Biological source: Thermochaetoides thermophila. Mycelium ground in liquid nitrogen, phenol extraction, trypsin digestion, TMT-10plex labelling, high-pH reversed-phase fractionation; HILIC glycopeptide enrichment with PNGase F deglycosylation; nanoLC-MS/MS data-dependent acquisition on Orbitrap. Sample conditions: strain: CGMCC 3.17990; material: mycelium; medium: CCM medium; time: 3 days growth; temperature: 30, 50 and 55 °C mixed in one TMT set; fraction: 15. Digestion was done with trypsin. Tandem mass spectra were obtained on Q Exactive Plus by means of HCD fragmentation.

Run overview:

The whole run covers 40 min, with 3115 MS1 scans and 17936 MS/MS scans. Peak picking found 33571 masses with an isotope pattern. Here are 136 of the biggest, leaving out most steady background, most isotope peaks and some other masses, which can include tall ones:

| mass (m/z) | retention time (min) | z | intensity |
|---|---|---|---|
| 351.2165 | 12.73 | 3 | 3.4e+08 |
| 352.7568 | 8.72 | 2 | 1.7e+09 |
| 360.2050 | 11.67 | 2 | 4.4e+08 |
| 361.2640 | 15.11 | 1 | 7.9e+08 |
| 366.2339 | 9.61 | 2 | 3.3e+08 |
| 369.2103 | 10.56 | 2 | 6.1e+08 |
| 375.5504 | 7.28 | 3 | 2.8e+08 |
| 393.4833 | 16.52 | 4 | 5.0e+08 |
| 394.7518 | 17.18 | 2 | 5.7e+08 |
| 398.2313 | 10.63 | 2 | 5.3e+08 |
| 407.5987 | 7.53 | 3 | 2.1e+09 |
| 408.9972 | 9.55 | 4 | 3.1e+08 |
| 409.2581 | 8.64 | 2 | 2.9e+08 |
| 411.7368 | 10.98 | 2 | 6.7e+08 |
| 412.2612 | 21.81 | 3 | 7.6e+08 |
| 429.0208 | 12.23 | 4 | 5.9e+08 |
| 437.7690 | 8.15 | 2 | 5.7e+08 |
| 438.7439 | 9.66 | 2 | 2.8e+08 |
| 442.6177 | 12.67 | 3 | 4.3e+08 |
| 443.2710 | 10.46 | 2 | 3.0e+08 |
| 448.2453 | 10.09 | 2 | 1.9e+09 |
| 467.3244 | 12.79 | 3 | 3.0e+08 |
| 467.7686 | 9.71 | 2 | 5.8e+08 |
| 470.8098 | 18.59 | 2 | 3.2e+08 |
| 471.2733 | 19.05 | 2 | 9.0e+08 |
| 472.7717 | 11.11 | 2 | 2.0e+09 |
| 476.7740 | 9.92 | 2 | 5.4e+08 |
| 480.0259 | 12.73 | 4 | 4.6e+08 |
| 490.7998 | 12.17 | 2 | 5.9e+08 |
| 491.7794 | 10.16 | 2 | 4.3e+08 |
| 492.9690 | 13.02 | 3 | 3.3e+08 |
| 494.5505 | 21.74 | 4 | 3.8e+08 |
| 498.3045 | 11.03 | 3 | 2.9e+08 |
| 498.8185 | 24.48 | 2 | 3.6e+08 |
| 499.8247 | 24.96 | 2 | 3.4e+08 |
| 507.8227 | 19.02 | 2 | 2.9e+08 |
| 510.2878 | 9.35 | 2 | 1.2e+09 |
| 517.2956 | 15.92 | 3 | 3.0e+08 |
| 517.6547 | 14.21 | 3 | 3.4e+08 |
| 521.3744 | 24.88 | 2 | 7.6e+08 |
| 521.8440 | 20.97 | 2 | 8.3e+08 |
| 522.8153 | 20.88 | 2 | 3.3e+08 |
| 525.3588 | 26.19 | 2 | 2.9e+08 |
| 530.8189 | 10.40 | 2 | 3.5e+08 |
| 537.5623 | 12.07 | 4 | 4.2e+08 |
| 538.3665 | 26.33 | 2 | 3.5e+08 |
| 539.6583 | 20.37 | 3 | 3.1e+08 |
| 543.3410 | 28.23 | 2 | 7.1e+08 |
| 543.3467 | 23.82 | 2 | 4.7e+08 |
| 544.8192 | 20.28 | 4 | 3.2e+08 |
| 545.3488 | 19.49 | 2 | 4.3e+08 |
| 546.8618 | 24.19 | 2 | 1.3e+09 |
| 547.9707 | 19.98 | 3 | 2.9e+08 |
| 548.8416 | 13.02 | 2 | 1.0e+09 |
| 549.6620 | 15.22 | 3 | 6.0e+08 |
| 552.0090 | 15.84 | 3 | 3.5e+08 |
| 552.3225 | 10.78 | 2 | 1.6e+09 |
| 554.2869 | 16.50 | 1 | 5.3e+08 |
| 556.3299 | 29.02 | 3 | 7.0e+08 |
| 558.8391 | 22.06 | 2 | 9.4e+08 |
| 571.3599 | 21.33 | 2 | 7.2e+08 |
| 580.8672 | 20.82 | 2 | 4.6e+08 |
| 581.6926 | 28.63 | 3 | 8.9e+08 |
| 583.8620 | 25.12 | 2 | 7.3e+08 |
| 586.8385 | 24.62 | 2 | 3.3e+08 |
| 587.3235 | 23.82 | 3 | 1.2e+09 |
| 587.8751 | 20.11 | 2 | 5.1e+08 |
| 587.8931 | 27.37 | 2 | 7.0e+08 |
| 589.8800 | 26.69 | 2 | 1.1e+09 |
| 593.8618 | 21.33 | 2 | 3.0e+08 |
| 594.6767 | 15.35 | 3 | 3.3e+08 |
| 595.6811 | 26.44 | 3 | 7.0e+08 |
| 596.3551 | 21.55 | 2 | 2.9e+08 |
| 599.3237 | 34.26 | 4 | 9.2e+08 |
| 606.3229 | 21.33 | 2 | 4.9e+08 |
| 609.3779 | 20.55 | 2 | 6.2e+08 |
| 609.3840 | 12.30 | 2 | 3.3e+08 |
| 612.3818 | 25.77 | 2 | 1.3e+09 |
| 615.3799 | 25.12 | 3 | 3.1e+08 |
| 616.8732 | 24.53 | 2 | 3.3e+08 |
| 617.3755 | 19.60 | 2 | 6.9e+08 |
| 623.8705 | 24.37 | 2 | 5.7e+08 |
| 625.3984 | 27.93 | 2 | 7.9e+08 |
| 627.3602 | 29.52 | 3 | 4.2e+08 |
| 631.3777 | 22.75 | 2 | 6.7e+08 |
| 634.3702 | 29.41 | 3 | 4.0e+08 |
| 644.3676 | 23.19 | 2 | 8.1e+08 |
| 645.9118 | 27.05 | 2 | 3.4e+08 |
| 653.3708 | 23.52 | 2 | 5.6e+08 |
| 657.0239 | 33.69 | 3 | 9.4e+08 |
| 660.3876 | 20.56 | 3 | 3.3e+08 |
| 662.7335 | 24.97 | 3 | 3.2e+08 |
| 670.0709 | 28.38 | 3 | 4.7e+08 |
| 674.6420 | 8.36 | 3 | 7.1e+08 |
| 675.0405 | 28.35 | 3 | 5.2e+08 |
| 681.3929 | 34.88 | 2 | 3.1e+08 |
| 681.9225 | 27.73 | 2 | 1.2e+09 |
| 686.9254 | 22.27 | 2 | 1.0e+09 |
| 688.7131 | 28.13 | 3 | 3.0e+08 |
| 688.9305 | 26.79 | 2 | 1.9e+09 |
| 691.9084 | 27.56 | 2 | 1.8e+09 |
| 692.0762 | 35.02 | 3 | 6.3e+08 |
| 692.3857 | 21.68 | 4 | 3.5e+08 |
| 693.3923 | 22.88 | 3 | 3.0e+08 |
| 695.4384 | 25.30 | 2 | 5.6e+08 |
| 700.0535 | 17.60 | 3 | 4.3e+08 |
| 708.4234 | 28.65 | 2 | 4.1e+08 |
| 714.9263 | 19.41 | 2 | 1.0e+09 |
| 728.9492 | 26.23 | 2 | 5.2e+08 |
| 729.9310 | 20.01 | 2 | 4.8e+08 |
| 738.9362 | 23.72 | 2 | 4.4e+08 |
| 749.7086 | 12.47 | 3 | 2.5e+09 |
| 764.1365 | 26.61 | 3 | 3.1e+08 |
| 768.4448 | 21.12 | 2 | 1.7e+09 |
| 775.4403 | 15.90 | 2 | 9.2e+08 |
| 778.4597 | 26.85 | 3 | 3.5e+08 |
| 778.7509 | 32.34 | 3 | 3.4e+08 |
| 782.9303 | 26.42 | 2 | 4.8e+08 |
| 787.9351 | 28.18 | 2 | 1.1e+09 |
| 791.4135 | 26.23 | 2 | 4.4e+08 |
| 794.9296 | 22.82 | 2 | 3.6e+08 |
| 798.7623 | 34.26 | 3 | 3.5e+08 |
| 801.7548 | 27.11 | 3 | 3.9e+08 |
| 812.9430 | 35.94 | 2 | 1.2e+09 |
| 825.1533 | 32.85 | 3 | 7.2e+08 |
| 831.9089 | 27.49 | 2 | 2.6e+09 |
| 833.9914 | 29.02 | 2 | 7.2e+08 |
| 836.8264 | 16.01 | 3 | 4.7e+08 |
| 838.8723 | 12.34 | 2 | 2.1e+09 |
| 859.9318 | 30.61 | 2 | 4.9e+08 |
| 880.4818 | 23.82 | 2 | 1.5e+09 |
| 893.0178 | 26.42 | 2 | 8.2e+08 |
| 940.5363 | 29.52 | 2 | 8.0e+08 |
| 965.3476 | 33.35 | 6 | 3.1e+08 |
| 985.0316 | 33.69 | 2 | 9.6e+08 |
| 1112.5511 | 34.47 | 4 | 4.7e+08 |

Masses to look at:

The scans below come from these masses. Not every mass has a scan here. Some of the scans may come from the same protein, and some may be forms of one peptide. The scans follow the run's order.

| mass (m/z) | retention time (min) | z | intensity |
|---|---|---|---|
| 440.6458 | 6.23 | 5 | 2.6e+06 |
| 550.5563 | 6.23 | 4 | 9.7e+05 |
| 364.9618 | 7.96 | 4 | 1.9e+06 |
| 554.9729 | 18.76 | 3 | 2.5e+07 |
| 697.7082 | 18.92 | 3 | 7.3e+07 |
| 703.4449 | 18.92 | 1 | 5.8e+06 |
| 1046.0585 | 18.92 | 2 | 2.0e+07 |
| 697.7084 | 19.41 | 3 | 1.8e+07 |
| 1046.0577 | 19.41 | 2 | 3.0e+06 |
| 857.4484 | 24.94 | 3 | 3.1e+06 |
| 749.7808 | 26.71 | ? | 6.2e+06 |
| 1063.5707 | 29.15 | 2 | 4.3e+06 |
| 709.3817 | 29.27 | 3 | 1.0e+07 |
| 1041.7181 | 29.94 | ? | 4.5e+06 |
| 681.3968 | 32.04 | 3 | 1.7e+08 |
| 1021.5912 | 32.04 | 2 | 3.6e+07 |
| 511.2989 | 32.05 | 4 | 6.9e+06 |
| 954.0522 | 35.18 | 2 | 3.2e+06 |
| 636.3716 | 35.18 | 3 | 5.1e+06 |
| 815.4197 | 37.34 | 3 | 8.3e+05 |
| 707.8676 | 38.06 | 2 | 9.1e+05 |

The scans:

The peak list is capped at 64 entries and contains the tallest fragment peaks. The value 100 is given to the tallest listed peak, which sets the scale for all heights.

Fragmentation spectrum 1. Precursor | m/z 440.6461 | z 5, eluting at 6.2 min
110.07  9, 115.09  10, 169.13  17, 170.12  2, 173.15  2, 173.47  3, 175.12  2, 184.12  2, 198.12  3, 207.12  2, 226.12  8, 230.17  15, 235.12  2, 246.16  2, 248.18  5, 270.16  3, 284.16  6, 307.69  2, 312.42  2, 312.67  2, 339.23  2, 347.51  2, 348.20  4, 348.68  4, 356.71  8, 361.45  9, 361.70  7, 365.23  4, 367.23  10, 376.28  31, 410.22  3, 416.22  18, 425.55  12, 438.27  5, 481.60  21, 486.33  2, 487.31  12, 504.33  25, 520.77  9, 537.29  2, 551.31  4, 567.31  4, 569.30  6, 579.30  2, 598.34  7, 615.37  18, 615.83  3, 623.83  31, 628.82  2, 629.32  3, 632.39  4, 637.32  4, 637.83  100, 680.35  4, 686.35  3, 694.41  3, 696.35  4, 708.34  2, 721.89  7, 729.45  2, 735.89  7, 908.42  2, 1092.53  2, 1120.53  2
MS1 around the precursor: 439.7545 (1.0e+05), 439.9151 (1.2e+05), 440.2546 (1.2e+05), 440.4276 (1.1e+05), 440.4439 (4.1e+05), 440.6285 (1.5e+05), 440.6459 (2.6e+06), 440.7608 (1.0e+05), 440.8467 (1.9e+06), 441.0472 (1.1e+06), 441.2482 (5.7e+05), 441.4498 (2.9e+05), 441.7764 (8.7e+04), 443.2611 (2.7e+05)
Peak assignments: {"y_1": 376.28, "y_2": 504.33, "y_3": 632.39, "y_4": 729.45, "y_4^2+": 365.23, "b_1": 367.23, "b_1^2+": 184.12, "b_2": 438.27, "b_3": 567.31, "b_3^2+": 284.16, "b_4": 696.35, "b_4^2+": 348.68, "b_7^2+": 520.77, "b_7^3+": 347.51, "b_8^2+": 569.30, "b_9^2+": 637.83, "b_9^3+": 425.55, "b_10^2+": 686.35, "b_11^2+": 735.89, "y_2-H2O": 486.33, "y_2-NH3": 487.31, "y_3-NH3": 615.37, "y_4-NH3^2+": 356.71, "b_9-H2O^2+": 628.82, "a_1": 339.23, "int(PQ-CO)": 198.12, "int(PH-CO)": 207.12, "int(PQ)": 226.12, "int(PH)": 235.12, "immonium H": 110.07, "intact tag": 230.17, "b_9-H2O^2+ isotope": 629.32}
Peptide matches:
* [TMT6plex]-HAEESTRPHPVPQQK[TMT6plex] | very strong, 99%

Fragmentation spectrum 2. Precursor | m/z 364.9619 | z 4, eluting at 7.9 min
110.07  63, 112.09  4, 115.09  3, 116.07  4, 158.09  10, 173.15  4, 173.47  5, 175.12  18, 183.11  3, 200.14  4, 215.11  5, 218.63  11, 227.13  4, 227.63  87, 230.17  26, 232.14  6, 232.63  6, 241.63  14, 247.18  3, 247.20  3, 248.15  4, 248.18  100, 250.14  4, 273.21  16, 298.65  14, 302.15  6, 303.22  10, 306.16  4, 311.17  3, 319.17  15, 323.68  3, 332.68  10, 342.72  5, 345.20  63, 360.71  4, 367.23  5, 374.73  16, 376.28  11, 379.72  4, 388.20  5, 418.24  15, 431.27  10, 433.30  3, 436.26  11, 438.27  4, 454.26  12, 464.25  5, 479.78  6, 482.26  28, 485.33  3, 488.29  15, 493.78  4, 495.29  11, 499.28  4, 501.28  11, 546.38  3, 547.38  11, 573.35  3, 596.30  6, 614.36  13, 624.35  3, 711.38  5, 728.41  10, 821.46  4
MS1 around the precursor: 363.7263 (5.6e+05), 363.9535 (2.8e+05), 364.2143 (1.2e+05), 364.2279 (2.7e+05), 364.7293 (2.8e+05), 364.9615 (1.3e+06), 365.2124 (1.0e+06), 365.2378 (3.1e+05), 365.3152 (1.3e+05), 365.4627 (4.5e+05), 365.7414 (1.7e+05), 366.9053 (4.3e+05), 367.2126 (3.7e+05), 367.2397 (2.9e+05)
Peak assignments: no assignments
Peptide matches: unassigned

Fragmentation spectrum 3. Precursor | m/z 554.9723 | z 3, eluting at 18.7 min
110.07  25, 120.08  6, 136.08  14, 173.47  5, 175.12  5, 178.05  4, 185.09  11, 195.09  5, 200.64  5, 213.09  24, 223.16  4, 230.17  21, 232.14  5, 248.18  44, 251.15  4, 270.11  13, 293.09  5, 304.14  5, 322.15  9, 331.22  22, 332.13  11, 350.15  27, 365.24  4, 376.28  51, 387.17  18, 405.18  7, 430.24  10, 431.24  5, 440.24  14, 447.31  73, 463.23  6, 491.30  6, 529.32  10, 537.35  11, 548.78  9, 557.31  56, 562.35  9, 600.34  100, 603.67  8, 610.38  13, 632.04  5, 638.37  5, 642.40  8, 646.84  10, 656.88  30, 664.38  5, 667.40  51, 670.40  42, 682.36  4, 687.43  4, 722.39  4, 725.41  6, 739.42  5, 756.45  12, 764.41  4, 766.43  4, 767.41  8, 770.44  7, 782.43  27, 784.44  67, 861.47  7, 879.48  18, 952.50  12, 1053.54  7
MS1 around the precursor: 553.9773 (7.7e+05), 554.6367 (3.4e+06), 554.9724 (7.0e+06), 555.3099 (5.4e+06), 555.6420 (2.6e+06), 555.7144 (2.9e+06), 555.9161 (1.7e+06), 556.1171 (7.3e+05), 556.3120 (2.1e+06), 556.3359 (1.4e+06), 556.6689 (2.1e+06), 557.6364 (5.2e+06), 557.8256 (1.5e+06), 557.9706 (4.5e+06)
Peak assignments: {"y_1": 376.28, "y_2": 447.31, "y_3": 610.38, "y_4": 667.40, "y_5": 782.43, "y_6": 879.48, "y_6^2+": 440.24, "b_1": 331.22, "b_3": 557.31, "b_4": 670.40, "b_5": 784.44, "b_8": 1053.54, "y_5-H2O": 764.41, "y_6-H2O": 861.47, "y_6-H2O^2+": 431.24, "b_5-H2O": 766.43, "b_5-NH3": 767.41, "a_3": 529.32, "a_4": 642.40, "a_5": 756.45, "int(PD-CO)": 185.09, "int(PD)": 213.09, "int(PDG)": 270.11, "immonium Y": 136.08, "intact tag": 230.17}
Peptide matches:
* [TMT6plex]-TPELNPDGYAK[TMT6plex] | very strong, 99%

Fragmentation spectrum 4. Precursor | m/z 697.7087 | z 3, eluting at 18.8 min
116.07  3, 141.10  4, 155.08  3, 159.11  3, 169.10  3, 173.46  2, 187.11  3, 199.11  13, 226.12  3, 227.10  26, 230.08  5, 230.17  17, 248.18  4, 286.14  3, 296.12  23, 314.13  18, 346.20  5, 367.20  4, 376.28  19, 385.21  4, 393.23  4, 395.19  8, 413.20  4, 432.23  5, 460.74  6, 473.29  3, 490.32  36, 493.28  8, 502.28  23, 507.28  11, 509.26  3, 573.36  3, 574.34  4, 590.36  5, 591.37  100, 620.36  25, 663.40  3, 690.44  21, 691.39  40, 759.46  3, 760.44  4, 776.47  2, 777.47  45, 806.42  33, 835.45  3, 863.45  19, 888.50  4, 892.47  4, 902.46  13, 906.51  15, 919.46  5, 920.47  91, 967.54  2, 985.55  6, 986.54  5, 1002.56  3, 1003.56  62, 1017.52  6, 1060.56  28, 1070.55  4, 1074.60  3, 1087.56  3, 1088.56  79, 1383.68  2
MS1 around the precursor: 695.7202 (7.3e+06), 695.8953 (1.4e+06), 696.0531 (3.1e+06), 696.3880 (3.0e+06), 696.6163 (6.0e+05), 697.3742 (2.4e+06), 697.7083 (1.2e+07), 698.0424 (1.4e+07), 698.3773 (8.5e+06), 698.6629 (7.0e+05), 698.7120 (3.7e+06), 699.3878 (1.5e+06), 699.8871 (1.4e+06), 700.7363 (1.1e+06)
Peak assignments: {"y_1": 376.28, "y_2": 490.32, "y_3": 591.37, "y_4": 690.44, "y_5": 777.47, "y_6": 906.51, "y_7": 1003.56, "y_7^2+": 502.28, "y_8": 1074.60, "b_1": 393.23, "b_2": 507.28, "b_3": 620.36, "b_4": 691.39, "b_5": 806.42, "b_6": 863.45, "b_7": 920.47, "b_8": 1017.52, "b_9": 1088.56, "y_2-NH3": 473.29, "y_3-H2O": 573.36, "y_3-NH3": 574.34, "y_5-H2O": 759.46, "y_5-NH3": 760.44, "y_6-H2O": 888.50, "y_7-H2O": 985.55, "y_7-NH3": 986.54, "y_7-H2O^2+": 493.28, "b_7-H2O": 902.46, "b_9-H2O": 1070.55, "b_12-H2O": 1383.68, "a_4": 663.40, "a_6": 835.45, "a_7": 892.47, "a_9": 1060.56, "int(PA-CO)": 141.10, "int(GP)": 155.08, "int(SV-CO)": 159.11, "int(PA)": 169.10, "int(SV)": 187.11, "int(PE-CO)": 199.11, "int(GPA)": 226.12, "int(PE)": 227.10, "int(N[Deamidated]GG)": 230.08, "int(PES-H2O)": 296.12, "int(PES)": 314.13, "int(PAPE)": 395.19, "int(PESV)": 413.20, "intact tag": 230.17}
Peptide matches:
* [TMT6plex]-YNLAN[Deamidated]GGPAPESVTNK[TMT6plex] | very strong, 99%

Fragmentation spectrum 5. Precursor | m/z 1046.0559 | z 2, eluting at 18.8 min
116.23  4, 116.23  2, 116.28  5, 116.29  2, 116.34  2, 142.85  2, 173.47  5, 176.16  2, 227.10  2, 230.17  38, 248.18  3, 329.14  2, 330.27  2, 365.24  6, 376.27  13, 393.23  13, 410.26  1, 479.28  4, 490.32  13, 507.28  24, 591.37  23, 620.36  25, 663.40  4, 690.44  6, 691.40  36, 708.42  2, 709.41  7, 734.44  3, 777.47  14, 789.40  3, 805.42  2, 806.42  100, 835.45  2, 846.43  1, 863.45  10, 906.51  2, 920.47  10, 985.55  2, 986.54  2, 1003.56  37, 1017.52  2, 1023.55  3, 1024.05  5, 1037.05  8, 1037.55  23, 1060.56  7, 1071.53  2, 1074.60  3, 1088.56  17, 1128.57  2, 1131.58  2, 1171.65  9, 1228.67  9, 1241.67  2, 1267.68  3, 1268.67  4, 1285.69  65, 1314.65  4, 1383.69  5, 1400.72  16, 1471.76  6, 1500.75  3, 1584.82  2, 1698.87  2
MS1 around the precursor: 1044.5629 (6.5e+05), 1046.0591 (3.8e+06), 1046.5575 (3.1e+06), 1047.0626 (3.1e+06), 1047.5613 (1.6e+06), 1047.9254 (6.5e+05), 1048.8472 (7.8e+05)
Same neutral mass as scan 4, at another charge and at about the same time. Recurring here: that scan's y_1, y_2, y_3, y_4, y_5, y_6, y_7 and y_8.
Peak assignments: {"y_1": 376.27, "y_2": 490.32, "y_3": 591.37, "y_4": 690.44, "y_5": 777.47, "y_6": 906.51, "y_7": 1003.56, "y_8": 1074.60, "y_9": 1171.65, "y_10": 1228.67, "y_11": 1285.69, "y_12": 1400.72, "y_13": 1471.76, "y_15": 1698.87, "b_1": 393.23, "b_2": 507.28, "b_3": 620.36, "b_4": 691.40, "b_5": 806.42, "b_6": 863.45, "b_7": 920.47, "b_8": 1017.52, "b_9": 1088.56, "b_11": 1314.65, "b_13": 1500.75, "y_7-H2O": 985.55, "y_7-NH3": 986.54, "y_11-H2O": 1267.68, "y_11-NH3": 1268.67, "b_5-NH3": 789.40, "b_9-NH3": 1071.53, "a_1": 365.24, "a_2": 479.28, "a_4": 663.40, "a_6": 835.45, "a_9": 1060.56, "precursor-H2O^2+": 1037.05, "precursor-NH3^2+": 1037.55, "int(PE)": 227.10, "intact tag": 230.17}
Peptide matches:
* [TMT6plex]-YNLAN[Deamidated]GGPAPESVTNK[TMT6plex] | very strong, 99%

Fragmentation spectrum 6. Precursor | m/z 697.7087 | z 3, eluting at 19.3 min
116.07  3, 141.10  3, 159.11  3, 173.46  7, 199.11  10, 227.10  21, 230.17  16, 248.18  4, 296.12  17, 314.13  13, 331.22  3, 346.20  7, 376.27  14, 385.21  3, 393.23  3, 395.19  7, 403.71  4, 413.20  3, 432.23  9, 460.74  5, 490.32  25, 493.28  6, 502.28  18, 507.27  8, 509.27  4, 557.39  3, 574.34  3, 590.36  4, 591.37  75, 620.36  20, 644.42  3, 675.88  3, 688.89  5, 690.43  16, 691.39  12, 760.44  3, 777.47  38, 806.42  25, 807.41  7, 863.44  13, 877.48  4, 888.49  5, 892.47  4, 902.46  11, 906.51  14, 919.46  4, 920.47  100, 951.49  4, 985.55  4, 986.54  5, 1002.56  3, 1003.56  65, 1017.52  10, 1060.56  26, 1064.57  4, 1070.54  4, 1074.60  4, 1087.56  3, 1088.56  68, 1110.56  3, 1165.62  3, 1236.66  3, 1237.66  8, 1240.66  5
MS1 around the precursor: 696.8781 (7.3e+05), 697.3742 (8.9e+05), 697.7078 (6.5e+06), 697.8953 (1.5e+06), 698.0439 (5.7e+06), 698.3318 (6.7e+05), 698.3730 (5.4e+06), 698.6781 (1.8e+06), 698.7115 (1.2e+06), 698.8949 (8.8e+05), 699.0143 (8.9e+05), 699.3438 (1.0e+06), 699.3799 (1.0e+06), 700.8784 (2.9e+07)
Same precursor as scan 4. Recurring here: scan 4's y_2, y_3, y_4, y_5, y_6, y_7, y_7^2+ and y_8.
Peak assignments: {"y_1": 376.27, "y_2": 490.32, "y_3": 591.37, "y_4": 690.43, "y_5": 777.47, "y_6": 906.51, "y_7": 1003.56, "y_7^2+": 502.28, "y_8": 1074.60, "b_1": 393.23, "b_2": 507.27, "b_3": 620.36, "b_4": 691.39, "b_5": 806.42, "b_6": 863.44, "b_7": 920.47, "b_8": 1017.52, "b_9": 1088.56, "y_3-NH3": 574.34, "y_5-NH3": 760.44, "y_6-H2O": 888.49, "y_7-H2O": 985.55, "y_7-NH3": 986.54, "y_7-H2O^2+": 493.28, "b_7-H2O": 902.46, "b_9-H2O": 1070.54, "a_7": 892.47, "a_9": 1060.56, "int(PE-CO)": 199.11, "int(PE)": 227.10, "int(PES-H2O)": 296.12, "int(PES)": 314.13, "int(PAPE)": 395.19, "int(PESV)": 413.20, "intact tag": 230.17}
Peptide matches:
* [TMT6plex]-YNLAN[Deamidated]GGPAPESVTNK[TMT6plex] | very strong, 99%

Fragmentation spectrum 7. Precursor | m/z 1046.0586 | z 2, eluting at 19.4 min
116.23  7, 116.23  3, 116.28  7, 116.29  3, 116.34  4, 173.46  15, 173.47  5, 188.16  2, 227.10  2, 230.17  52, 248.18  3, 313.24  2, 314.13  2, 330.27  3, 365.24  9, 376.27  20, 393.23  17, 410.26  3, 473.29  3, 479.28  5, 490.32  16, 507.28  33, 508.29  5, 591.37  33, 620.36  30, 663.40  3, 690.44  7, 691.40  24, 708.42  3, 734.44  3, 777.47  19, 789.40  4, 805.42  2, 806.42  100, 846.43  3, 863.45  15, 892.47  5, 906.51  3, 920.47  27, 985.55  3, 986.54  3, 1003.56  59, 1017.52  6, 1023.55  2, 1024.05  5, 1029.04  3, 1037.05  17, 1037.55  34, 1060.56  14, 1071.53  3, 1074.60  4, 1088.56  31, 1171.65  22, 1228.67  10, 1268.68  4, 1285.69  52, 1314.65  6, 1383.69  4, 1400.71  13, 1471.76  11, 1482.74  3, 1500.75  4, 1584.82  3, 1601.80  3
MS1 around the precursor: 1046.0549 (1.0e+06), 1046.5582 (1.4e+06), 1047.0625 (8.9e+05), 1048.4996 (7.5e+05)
Same neutral mass as scan 4, at another charge. Recurring here: that scan's y_1, y_2, y_3, y_4, y_5, y_6, y_7 and y_8.
Peak assignments: {"y_1": 376.27, "y_2": 490.32, "y_3": 591.37, "y_4": 690.44, "y_5": 777.47, "y_6": 906.51, "y_7": 1003.56, "y_8": 1074.60, "y_9": 1171.65, "y_10": 1228.67, "y_11": 1285.69, "y_12": 1400.71, "y_13": 1471.76, "b_1": 393.23, "b_2": 507.28, "b_3": 620.36, "b_4": 691.40, "b_5": 806.42, "b_6": 863.45, "b_7": 920.47, "b_8": 1017.52, "b_9": 1088.56, "b_11": 1314.65, "b_13": 1500.75, "b_14": 1601.80, "y_2-NH3": 473.29, "y_7-H2O": 985.55, "y_7-NH3": 986.54, "y_11-NH3": 1268.68, "b_5-NH3": 789.40, "b_9-NH3": 1071.53, "b_13-H2O": 1482.74, "a_1": 365.24, "a_2": 479.28, "a_4": 663.40, "a_7": 892.47, "a_9": 1060.56, "precursor-H2O^2+": 1037.05, "precursor-NH3^2+": 1037.55, "int(PE)": 227.10, "int(PES)": 314.13, "intact tag": 230.17}
Peptide matches:
* [TMT6plex]-YNLAN[Deamidated]GGPAPESVTNK[TMT6plex] | very strong, 99%

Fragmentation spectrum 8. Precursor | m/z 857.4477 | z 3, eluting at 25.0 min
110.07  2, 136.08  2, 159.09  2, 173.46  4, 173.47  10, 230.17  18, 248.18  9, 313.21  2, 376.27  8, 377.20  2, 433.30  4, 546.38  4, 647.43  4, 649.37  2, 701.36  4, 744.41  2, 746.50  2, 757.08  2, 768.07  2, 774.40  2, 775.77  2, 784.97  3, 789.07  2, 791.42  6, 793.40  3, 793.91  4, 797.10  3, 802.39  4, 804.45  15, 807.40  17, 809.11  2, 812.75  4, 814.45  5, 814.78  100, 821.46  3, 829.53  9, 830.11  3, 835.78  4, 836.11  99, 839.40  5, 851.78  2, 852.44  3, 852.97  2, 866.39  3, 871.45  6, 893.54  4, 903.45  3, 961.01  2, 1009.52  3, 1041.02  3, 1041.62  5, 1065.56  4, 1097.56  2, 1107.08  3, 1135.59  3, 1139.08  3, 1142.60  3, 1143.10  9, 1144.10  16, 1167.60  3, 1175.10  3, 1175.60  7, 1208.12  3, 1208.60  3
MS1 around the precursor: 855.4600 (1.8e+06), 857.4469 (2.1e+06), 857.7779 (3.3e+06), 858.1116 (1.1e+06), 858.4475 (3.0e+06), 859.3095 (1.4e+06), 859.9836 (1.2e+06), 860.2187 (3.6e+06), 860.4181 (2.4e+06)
Peak assignments: {"y_1": 376.27, "y_2": 433.30, "y_3": 546.38, "y_4": 647.43, "y_5": 746.50, "y_6": 893.54, "y_13^2+": 852.97, "y_15^2+": 961.01, "y_16^2+": 1041.02, "y_17^2+": 1097.56, "b_1": 377.20, "b_5": 866.39, "b_12^2+": 839.40, "y_6-CH4SO": 829.53, "y_17-CH4SO^2+": 1065.56, "b_5-CH4SO": 802.39, "precursor-CH4SO^3+": 836.11, "immonium W": 159.09, "intact tag": 230.17}
Peptide matches:
* [TMT6plex]-M[Oxidation]LC[Carbamidomethyl]SEWSGIRPDM[Oxidation]VTLGK[TMT6plex] | strong, 90%

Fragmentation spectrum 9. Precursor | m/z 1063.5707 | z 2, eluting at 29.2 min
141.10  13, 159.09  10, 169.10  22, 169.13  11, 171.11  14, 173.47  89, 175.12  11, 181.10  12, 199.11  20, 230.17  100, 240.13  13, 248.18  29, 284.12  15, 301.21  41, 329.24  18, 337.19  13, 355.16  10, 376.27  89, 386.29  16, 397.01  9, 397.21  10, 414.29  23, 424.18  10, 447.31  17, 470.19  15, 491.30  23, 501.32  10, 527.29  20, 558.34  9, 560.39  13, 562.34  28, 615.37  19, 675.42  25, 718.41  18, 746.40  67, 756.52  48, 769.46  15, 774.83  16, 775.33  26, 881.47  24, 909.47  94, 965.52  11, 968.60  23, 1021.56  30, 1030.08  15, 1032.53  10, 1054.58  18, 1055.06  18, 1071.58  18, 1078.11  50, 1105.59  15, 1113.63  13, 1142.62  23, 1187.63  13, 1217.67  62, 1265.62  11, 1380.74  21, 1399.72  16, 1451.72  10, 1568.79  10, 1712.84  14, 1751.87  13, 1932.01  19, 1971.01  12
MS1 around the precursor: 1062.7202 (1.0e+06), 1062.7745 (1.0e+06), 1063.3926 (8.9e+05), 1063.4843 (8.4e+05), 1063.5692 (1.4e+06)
Peak assignments: {"y_1": 376.27, "y_2": 491.30, "y_3": 562.34, "y_4": 675.42, "y_7": 1021.56, "y_9": 1217.67, "y_10": 1380.74, "y_12": 1568.79, "y_14": 1712.84, "b_1": 301.21, "b_2": 414.29, "b_3": 501.32, "b_4": 558.34, "b_5": 615.37, "b_6": 746.40, "b_7": 909.47, "b_9": 1105.59, "b_12": 1451.72, "a_2": 386.29, "a_6": 718.41, "a_7": 881.47, "precursor-H2O^2+": 1054.58, "precursor-NH3^2+": 1055.06, "intact tag": 230.17}
Peptide matches:
* [TMT6plex]-AISGGMYPVSC[Carbamidomethyl]VLADK[TMT6plex] | very strong, 99%

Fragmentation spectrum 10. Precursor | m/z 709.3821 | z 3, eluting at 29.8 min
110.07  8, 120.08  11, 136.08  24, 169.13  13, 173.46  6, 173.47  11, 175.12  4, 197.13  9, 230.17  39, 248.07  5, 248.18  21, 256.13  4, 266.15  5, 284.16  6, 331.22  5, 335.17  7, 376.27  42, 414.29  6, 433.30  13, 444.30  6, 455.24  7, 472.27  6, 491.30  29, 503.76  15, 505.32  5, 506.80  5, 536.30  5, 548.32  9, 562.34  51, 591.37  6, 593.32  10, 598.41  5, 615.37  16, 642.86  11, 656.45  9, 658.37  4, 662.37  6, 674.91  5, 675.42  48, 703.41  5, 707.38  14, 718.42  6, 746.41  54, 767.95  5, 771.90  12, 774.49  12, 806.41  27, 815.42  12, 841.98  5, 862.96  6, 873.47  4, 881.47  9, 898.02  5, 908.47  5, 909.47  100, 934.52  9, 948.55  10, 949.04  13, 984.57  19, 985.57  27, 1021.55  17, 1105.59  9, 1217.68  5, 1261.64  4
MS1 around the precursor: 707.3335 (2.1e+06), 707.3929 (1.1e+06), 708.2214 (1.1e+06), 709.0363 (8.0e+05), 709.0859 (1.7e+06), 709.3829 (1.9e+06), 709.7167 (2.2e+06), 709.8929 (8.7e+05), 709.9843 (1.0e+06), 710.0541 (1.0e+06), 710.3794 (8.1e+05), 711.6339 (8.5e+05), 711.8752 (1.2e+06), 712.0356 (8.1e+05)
Same neutral mass as scan 9, at another charge. The peaks in common include scan 9's b_7, b_9, y_1, y_2, y_3, y_4, y_7 and y_9.
Peak assignments: {"y_1": 376.27, "y_2": 491.30, "y_3": 562.34, "y_4": 675.42, "y_5": 774.49, "y_6": 934.52, "y_7": 1021.55, "y_9": 1217.68, "b_2": 414.29, "b_5": 615.37, "b_6": 746.41, "b_7": 909.47, "b_9": 1105.59, "a_7": 881.47, "int(PV-CO)": 169.13, "int(PV)": 197.13, "int(SC[Carbamidomethyl])": 248.07, "int(PVS-H2O)": 266.15, "int(PVS)": 284.16, "immonium Y": 136.08, "intact tag": 230.17}
Peptide matches:
* [TMT6plex]-AISGGMYPVSC[Carbamidomethyl]VLADK[TMT6plex] | very strong, 99%

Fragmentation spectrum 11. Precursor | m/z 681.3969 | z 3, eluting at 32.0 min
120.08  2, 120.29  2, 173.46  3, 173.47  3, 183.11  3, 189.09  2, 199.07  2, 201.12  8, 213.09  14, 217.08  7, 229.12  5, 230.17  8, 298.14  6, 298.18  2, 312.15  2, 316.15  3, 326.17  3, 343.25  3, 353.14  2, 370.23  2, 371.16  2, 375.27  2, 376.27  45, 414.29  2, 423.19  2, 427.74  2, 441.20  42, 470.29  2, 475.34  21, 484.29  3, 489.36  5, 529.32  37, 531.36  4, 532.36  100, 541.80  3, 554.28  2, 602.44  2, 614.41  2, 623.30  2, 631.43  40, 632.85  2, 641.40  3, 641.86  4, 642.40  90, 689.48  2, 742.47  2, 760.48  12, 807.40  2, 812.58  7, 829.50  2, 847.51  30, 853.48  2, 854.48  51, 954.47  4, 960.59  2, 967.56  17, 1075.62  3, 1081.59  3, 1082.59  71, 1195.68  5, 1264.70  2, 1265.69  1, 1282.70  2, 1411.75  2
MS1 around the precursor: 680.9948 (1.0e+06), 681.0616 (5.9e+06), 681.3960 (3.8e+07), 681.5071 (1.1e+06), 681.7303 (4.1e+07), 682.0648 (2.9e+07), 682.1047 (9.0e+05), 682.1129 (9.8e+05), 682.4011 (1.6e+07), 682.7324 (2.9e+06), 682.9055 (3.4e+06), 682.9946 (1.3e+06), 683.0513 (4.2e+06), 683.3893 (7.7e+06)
Peak assignments: {"y_1": 376.27, "y_2": 475.34, "y_3": 532.36, "y_4": 631.43, "y_5": 760.48, "y_6": 847.51, "y_7": 960.59, "y_8": 1075.62, "b_1": 343.25, "b_2": 414.29, "b_3": 529.32, "b_4": 642.40, "b_6": 854.48, "b_7": 967.56, "b_8": 1082.59, "b_9": 1195.68, "b_10": 1282.70, "b_11": 1411.75, "y_4-NH3": 614.41, "y_5-H2O": 742.47, "y_6-H2O": 829.50, "b_10-H2O": 1264.70, "int(IS-H2O)": 183.11, "int(SE-CO)": 189.09, "int(SE-H2O)": 199.07, "int(IS)": 201.12, "int(PD)": 213.09, "int(SE)": 217.08, "int(DI)": 229.12, "int(DIS-H2O)": 298.14, "int(DIS)": 316.15, "int(DIP)": 326.17, "int(DIPD)": 441.20, "int(PDIDI)": 554.28, "intact tag": 230.17}
Peptide matches:
* [TMT6plex]-IADIPDIDISEVGVK[TMT6plex] | very strong, 99%

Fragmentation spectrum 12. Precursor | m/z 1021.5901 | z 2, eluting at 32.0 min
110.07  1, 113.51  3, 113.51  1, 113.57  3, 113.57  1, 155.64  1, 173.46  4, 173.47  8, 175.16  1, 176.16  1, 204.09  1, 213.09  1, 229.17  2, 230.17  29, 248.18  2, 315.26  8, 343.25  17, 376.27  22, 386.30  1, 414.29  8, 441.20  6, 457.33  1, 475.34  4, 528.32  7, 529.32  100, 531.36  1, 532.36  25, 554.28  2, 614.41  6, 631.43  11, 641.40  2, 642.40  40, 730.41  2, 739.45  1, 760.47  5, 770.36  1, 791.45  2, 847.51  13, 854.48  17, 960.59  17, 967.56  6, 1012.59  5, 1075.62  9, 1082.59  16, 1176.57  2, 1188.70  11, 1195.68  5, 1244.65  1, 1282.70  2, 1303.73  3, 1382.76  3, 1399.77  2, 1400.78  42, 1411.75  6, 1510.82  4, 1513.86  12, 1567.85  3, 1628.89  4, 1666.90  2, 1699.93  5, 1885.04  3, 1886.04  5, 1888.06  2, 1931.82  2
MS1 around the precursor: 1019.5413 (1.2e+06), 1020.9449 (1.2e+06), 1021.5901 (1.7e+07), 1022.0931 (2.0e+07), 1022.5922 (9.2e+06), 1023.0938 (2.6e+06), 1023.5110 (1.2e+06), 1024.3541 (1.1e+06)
Same neutral mass as scan 11, at another charge and at about the same time. The peaks in common include scan 11's y_1, y_2, y_3, y_4, y_5, y_6, y_7 and y_8.
Peak assignments: {"y_1": 376.27, "y_2": 475.34, "y_3": 532.36, "y_4": 631.43, "y_5": 760.47, "y_6": 847.51, "y_7": 960.59, "y_8": 1075.62, "y_9": 1188.70, "y_10": 1303.73, "y_11": 1400.78, "y_12": 1513.86, "y_13": 1628.89, "y_14": 1699.93, "b_1": 343.25, "b_2": 414.29, "b_3": 529.32, "b_4": 642.40, "b_5": 739.45, "b_6": 854.48, "b_7": 967.56, "b_8": 1082.59, "b_9": 1195.68, "b_10": 1282.70, "b_11": 1411.75, "b_12": 1510.82, "b_13": 1567.85, "b_14": 1666.90, "y_2-H2O": 457.33, "y_4-NH3": 614.41, "y_11-H2O": 1382.76, "a_1": 315.26, "a_2": 386.30, "precursor-H2O^2+": 1012.59, "int(PD)": 213.09, "int(DIPD)": 441.20, "int(PDIDI)": 554.28, "intact tag": 230.17}
Peptide matches:
* [TMT6plex]-IADIPDIDISEVGVK[TMT6plex] | very strong, 99%

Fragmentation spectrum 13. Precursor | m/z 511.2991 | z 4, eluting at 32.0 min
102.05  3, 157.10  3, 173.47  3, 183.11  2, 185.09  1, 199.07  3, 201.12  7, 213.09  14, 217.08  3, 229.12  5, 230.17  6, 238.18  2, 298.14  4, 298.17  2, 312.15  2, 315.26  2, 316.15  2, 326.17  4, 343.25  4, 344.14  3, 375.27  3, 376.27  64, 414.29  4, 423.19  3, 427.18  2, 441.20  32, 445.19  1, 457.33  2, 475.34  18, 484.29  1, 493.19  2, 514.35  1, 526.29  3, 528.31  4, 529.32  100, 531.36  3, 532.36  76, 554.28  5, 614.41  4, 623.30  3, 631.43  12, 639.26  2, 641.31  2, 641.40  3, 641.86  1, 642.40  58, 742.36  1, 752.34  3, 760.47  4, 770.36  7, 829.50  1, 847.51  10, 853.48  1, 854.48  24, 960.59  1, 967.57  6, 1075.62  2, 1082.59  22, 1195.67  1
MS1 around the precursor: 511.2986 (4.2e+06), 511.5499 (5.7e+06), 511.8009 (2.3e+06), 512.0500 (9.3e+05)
The same neutral mass as scan 11, at another charge and at about the same time. Shared peaks include scan 11's y_1, y_2, y_3, y_4, y_5, y_6, y_7 and y_8.
Peak assignments: {"y_1": 376.27, "y_2": 475.34, "y_2^2+": 238.18, "y_3": 532.36, "y_4": 631.43, "y_5": 760.47, "y_6": 847.51, "y_7": 960.59, "y_8": 1075.62, "b_1": 343.25, "b_2": 414.29, "b_3": 529.32, "b_4": 642.40, "b_6": 854.48, "b_7": 967.57, "b_8": 1082.59, "b_9": 1195.67, "y_2-H2O": 457.33, "y_3-H2O": 514.35, "y_4-NH3": 614.41, "y_6-H2O": 829.50, "a_1": 315.26, "int(VG)": 157.10, "int(IS-H2O)": 183.11, "int(PD-CO)": 185.09, "int(SE-H2O)": 199.07, "int(IS)": 201.12, "int(PD)": 213.09, "int(SE)": 217.08, "int(DI)": 229.12, "int(DIS-H2O)": 298.14, "int(DIS)": 316.15, "int(DIP)": 326.17, "int(DID)": 344.14, "int(DIPD)": 441.20, "int(DISE)": 445.19, "int(PDIDI)": 554.28, "int(PDIDIS)": 641.31, "immonium E": 102.05, "intact tag": 230.17}
Peptide matches:
* [TMT6plex]-IADIPDIDISEVGVK[TMT6plex] | very strong, 99%

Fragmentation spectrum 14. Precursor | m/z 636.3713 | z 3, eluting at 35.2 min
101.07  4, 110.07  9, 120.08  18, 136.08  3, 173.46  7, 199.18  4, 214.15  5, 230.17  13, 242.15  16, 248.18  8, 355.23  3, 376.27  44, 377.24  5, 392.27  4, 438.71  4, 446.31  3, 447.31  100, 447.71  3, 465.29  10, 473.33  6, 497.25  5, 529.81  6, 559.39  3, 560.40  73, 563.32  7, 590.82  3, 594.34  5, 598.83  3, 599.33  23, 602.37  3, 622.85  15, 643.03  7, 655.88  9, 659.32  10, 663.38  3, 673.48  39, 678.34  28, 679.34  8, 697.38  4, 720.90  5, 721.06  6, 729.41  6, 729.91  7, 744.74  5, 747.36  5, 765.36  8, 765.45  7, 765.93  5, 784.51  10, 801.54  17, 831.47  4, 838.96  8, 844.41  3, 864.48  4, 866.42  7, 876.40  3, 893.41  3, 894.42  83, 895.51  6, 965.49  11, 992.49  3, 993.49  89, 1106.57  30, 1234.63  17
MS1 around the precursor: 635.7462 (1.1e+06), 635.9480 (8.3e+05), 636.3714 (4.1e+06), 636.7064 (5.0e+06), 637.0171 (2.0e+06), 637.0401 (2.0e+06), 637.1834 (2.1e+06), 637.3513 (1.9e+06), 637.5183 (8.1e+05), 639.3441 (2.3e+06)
Peak assignments: {"y_1": 376.27, "y_2": 447.31, "y_3": 560.40, "y_4": 673.48, "y_5": 801.54, "y_11^2+": 765.93, "b_1": 377.24, "b_2": 563.32, "b_3": 678.34, "b_5": 894.42, "b_6": 993.49, "b_7": 1106.57, "b_8": 1234.63, "y_5-NH3": 784.51, "b_4-H2O": 747.36, "b_5-H2O": 876.40, "a_5": 866.42, "a_6": 965.49, "int(IQ-CO)": 214.15, "int(IQ)": 242.15, "int(IQL)": 355.23, "immonium Q": 101.07, "immonium F": 120.08, "intact tag": 230.17}
Peptide matches:
* [TMT6plex]-FWN[Deamidated]SEVIQLIAK[TMT6plex] | very strong, 99%

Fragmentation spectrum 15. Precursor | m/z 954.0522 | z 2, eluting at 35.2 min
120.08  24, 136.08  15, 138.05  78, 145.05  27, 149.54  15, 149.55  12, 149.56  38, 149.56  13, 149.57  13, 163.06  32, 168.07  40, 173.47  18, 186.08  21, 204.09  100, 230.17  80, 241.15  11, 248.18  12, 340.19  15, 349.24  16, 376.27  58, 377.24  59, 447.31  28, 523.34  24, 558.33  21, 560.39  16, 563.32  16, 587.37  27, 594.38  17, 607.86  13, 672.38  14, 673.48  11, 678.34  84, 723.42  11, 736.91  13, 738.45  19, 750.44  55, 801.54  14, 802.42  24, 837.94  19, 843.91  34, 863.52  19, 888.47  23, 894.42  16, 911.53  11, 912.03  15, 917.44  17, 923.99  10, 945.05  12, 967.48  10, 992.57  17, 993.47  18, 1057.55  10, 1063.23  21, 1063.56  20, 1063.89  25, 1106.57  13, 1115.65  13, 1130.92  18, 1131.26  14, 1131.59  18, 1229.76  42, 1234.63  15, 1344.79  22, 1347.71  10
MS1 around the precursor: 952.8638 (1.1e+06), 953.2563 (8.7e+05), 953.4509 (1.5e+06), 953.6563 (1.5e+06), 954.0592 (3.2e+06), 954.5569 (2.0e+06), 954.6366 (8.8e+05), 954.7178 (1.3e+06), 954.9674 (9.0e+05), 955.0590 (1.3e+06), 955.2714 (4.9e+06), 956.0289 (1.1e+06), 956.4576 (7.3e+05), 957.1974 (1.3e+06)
The same neutral mass as scan 14, in a different charge state and at about the same time. The peaks in common include that scan's b_5, b_7, b_8, y_1, y_2, y_3, y_4 and y_5.
Peak assignments: {"y_1": 376.27, "y_2": 447.31, "y_3": 560.39, "y_4": 673.48, "y_5": 801.54, "y_9": 1229.76, "y_10": 1344.79, "b_1": 377.24, "b_2": 563.32, "b_3": 678.34, "b_5": 894.42, "b_7": 1106.57, "b_8": 1234.63, "b_9": 1347.71, "a_1": 349.24, "precursor-H2O^2+": 945.05, "immonium F": 120.08, "intact tag": 230.17}
Peptide matches:
* [TMT6plex]-FWN[Deamidated]SEVIQLIAK[TMT6plex] | very strong, 99%

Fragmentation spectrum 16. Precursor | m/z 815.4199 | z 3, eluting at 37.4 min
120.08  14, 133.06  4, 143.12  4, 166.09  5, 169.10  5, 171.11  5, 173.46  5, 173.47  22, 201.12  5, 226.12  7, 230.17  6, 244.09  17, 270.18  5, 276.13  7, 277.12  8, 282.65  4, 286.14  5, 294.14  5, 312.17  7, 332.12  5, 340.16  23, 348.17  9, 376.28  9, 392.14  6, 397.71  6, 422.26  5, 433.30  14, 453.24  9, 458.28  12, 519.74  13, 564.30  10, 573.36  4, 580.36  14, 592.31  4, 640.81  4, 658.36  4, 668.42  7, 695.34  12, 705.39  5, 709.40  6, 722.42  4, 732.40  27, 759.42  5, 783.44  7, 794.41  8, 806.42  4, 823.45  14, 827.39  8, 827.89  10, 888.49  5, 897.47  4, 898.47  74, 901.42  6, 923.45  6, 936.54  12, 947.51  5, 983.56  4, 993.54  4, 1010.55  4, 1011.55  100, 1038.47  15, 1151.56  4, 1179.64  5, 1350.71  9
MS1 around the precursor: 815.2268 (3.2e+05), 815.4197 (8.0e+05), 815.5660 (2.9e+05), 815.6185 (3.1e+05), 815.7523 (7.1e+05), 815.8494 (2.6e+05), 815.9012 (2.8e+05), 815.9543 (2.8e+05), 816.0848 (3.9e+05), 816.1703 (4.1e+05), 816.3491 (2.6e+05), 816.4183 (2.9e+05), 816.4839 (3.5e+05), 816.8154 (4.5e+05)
Peak assignments: {"y_1": 376.28, "y_2": 433.30, "y_3": 580.36, "y_4": 709.40, "y_5": 823.45, "y_6": 936.54, "b_3": 695.34, "b_4": 794.41, "b_5": 923.45, "b_6": 1038.47, "b_7": 1151.56, "y_5-NH3": 806.42, "immonium F": 120.08, "intact tag": 230.17}
Peptide matches:
* [TMT6plex]-YNM[Carbamidomethyl]VEDIEEVLNEFGK[TMT6plex] | very weak, 35%
* none of these | moderate, 65%

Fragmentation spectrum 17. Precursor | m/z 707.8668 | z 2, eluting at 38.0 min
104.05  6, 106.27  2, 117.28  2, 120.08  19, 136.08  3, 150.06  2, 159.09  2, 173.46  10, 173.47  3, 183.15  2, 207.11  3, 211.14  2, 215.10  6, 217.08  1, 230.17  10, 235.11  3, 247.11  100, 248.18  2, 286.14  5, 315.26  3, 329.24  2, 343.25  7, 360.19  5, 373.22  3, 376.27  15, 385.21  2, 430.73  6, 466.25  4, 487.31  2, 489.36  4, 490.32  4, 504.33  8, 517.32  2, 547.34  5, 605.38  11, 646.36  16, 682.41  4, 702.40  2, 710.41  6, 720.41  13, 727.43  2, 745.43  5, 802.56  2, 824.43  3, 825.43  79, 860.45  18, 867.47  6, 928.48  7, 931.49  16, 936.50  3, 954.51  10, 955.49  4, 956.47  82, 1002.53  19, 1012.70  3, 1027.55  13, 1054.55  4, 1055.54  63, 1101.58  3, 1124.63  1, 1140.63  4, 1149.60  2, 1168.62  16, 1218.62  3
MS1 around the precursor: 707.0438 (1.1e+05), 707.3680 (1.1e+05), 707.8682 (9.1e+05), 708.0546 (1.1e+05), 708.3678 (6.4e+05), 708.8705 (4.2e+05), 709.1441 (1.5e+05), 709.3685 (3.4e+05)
Peak assignments: {"y_1": 150.06, "y_2": 247.11, "y_3": 360.19, "b_1": 343.25, "b_2": 490.32, "b_3": 547.34, "b_4": 710.41, "b_5": 825.43, "b_6": 956.47, "b_7": 1055.54, "b_8": 1168.62, "a_1": 315.26, "a_4": 682.41, "a_6": 928.48, "a_7": 1027.55, "a_8": 1140.63, "int(LP-CO)": 183.15, "int(LP)": 211.14, "immonium M": 104.05, "immonium F": 120.08, "immonium Y": 136.08, "intact tag": 230.17}
Peptide matches:
* [TMT6plex]-LFGYDMVLPM | very strong, 99%

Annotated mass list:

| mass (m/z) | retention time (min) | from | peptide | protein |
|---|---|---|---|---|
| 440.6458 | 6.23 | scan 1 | [TMT6plex]-HAEESTRPHPVPQQK[TMT6plex] | Ornithine aminotransferase (G0SFI4) |
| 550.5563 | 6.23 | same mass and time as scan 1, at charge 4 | [TMT6plex]-HAEESTRPHPVPQQK[TMT6plex] | Ornithine aminotransferase (G0SFI4) |
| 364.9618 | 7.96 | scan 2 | unassigned | - |
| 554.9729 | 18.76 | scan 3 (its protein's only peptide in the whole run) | [TMT6plex]-TPELNPDGYAK[TMT6plex] | Probable dipeptidyl-aminopeptidase B (G0S3Y9) (rests on one peptide) |
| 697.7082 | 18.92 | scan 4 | [TMT6plex]-YNLAN[Deamidated]GGPAPESVTNK[TMT6plex] | Phosphoglucomutase (G0S0K2) |
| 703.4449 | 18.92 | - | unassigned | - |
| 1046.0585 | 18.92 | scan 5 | [TMT6plex]-YNLAN[Deamidated]GGPAPESVTNK[TMT6plex] | Phosphoglucomutase (G0S0K2) |
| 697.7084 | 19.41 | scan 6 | [TMT6plex]-YNLAN[Deamidated]GGPAPESVTNK[TMT6plex] | Phosphoglucomutase (G0S0K2) |
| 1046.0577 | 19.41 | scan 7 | [TMT6plex]-YNLAN[Deamidated]GGPAPESVTNK[TMT6plex] | Phosphoglucomutase (G0S0K2) |
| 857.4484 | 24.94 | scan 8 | [TMT6plex]-M[Oxidation]LC[Carbamidomethyl]SEWSGIRPDM[Oxidation]VTLGK[TMT6plex] | Ornithine aminotransferase (G0SFI4) |
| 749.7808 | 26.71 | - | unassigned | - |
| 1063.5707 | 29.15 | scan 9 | [TMT6plex]-AISGGMYPVSC[Carbamidomethyl]VLADK[TMT6plex] | Ornithine aminotransferase (G0SFI4) |
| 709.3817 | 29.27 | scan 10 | [TMT6plex]-AISGGMYPVSC[Carbamidomethyl]VLADK[TMT6plex] | Ornithine aminotransferase (G0SFI4) |
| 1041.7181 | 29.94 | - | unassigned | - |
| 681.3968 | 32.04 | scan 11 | [TMT6plex]-IADIPDIDISEVGVK[TMT6plex] | Phosphoglucomutase (G0S0K2) |
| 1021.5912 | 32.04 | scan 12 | [TMT6plex]-IADIPDIDISEVGVK[TMT6plex] | Phosphoglucomutase (G0S0K2) |
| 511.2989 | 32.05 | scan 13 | [TMT6plex]-IADIPDIDISEVGVK[TMT6plex] | Phosphoglucomutase (G0S0K2) |
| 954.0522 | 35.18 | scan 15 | [TMT6plex]-FWN[Deamidated]SEVIQLIAK[TMT6plex] | Phosphoglucomutase (G0S0K2) |
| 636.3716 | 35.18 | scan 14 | [TMT6plex]-FWN[Deamidated]SEVIQLIAK[TMT6plex] | Phosphoglucomutase (G0S0K2) |
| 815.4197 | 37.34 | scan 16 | [TMT6plex]-YNM[Carbamidomethyl]VEDIEEVLNEFGK[TMT6plex] (only a guess) | Ornithine aminotransferase (G0SFI4), if the peptide is right |
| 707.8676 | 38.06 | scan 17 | [TMT6plex]-LFGYDMVLPM | Ornithine aminotransferase (G0SFI4) |

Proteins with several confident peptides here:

- Scans 1, 8, 9, 10 and 17: 4 peptides of Ornithine aminotransferase (CTHT_0070940, G0SFI4, Chaetomium thermophilum). These scans cover residues 4-18, 117-126 and 272-305 of its 447 residues. Scan 16 may belong here too.
- Scans 4, 5, 6, 7, 11, 12, 13, 14 and 15: 3 peptides of Phosphoglucomutase (CTHT_0010310, G0S0K2, Chaetomium thermophilum). These scans cover residues 62-73, 128-143 and 156-170 of its 554 residues.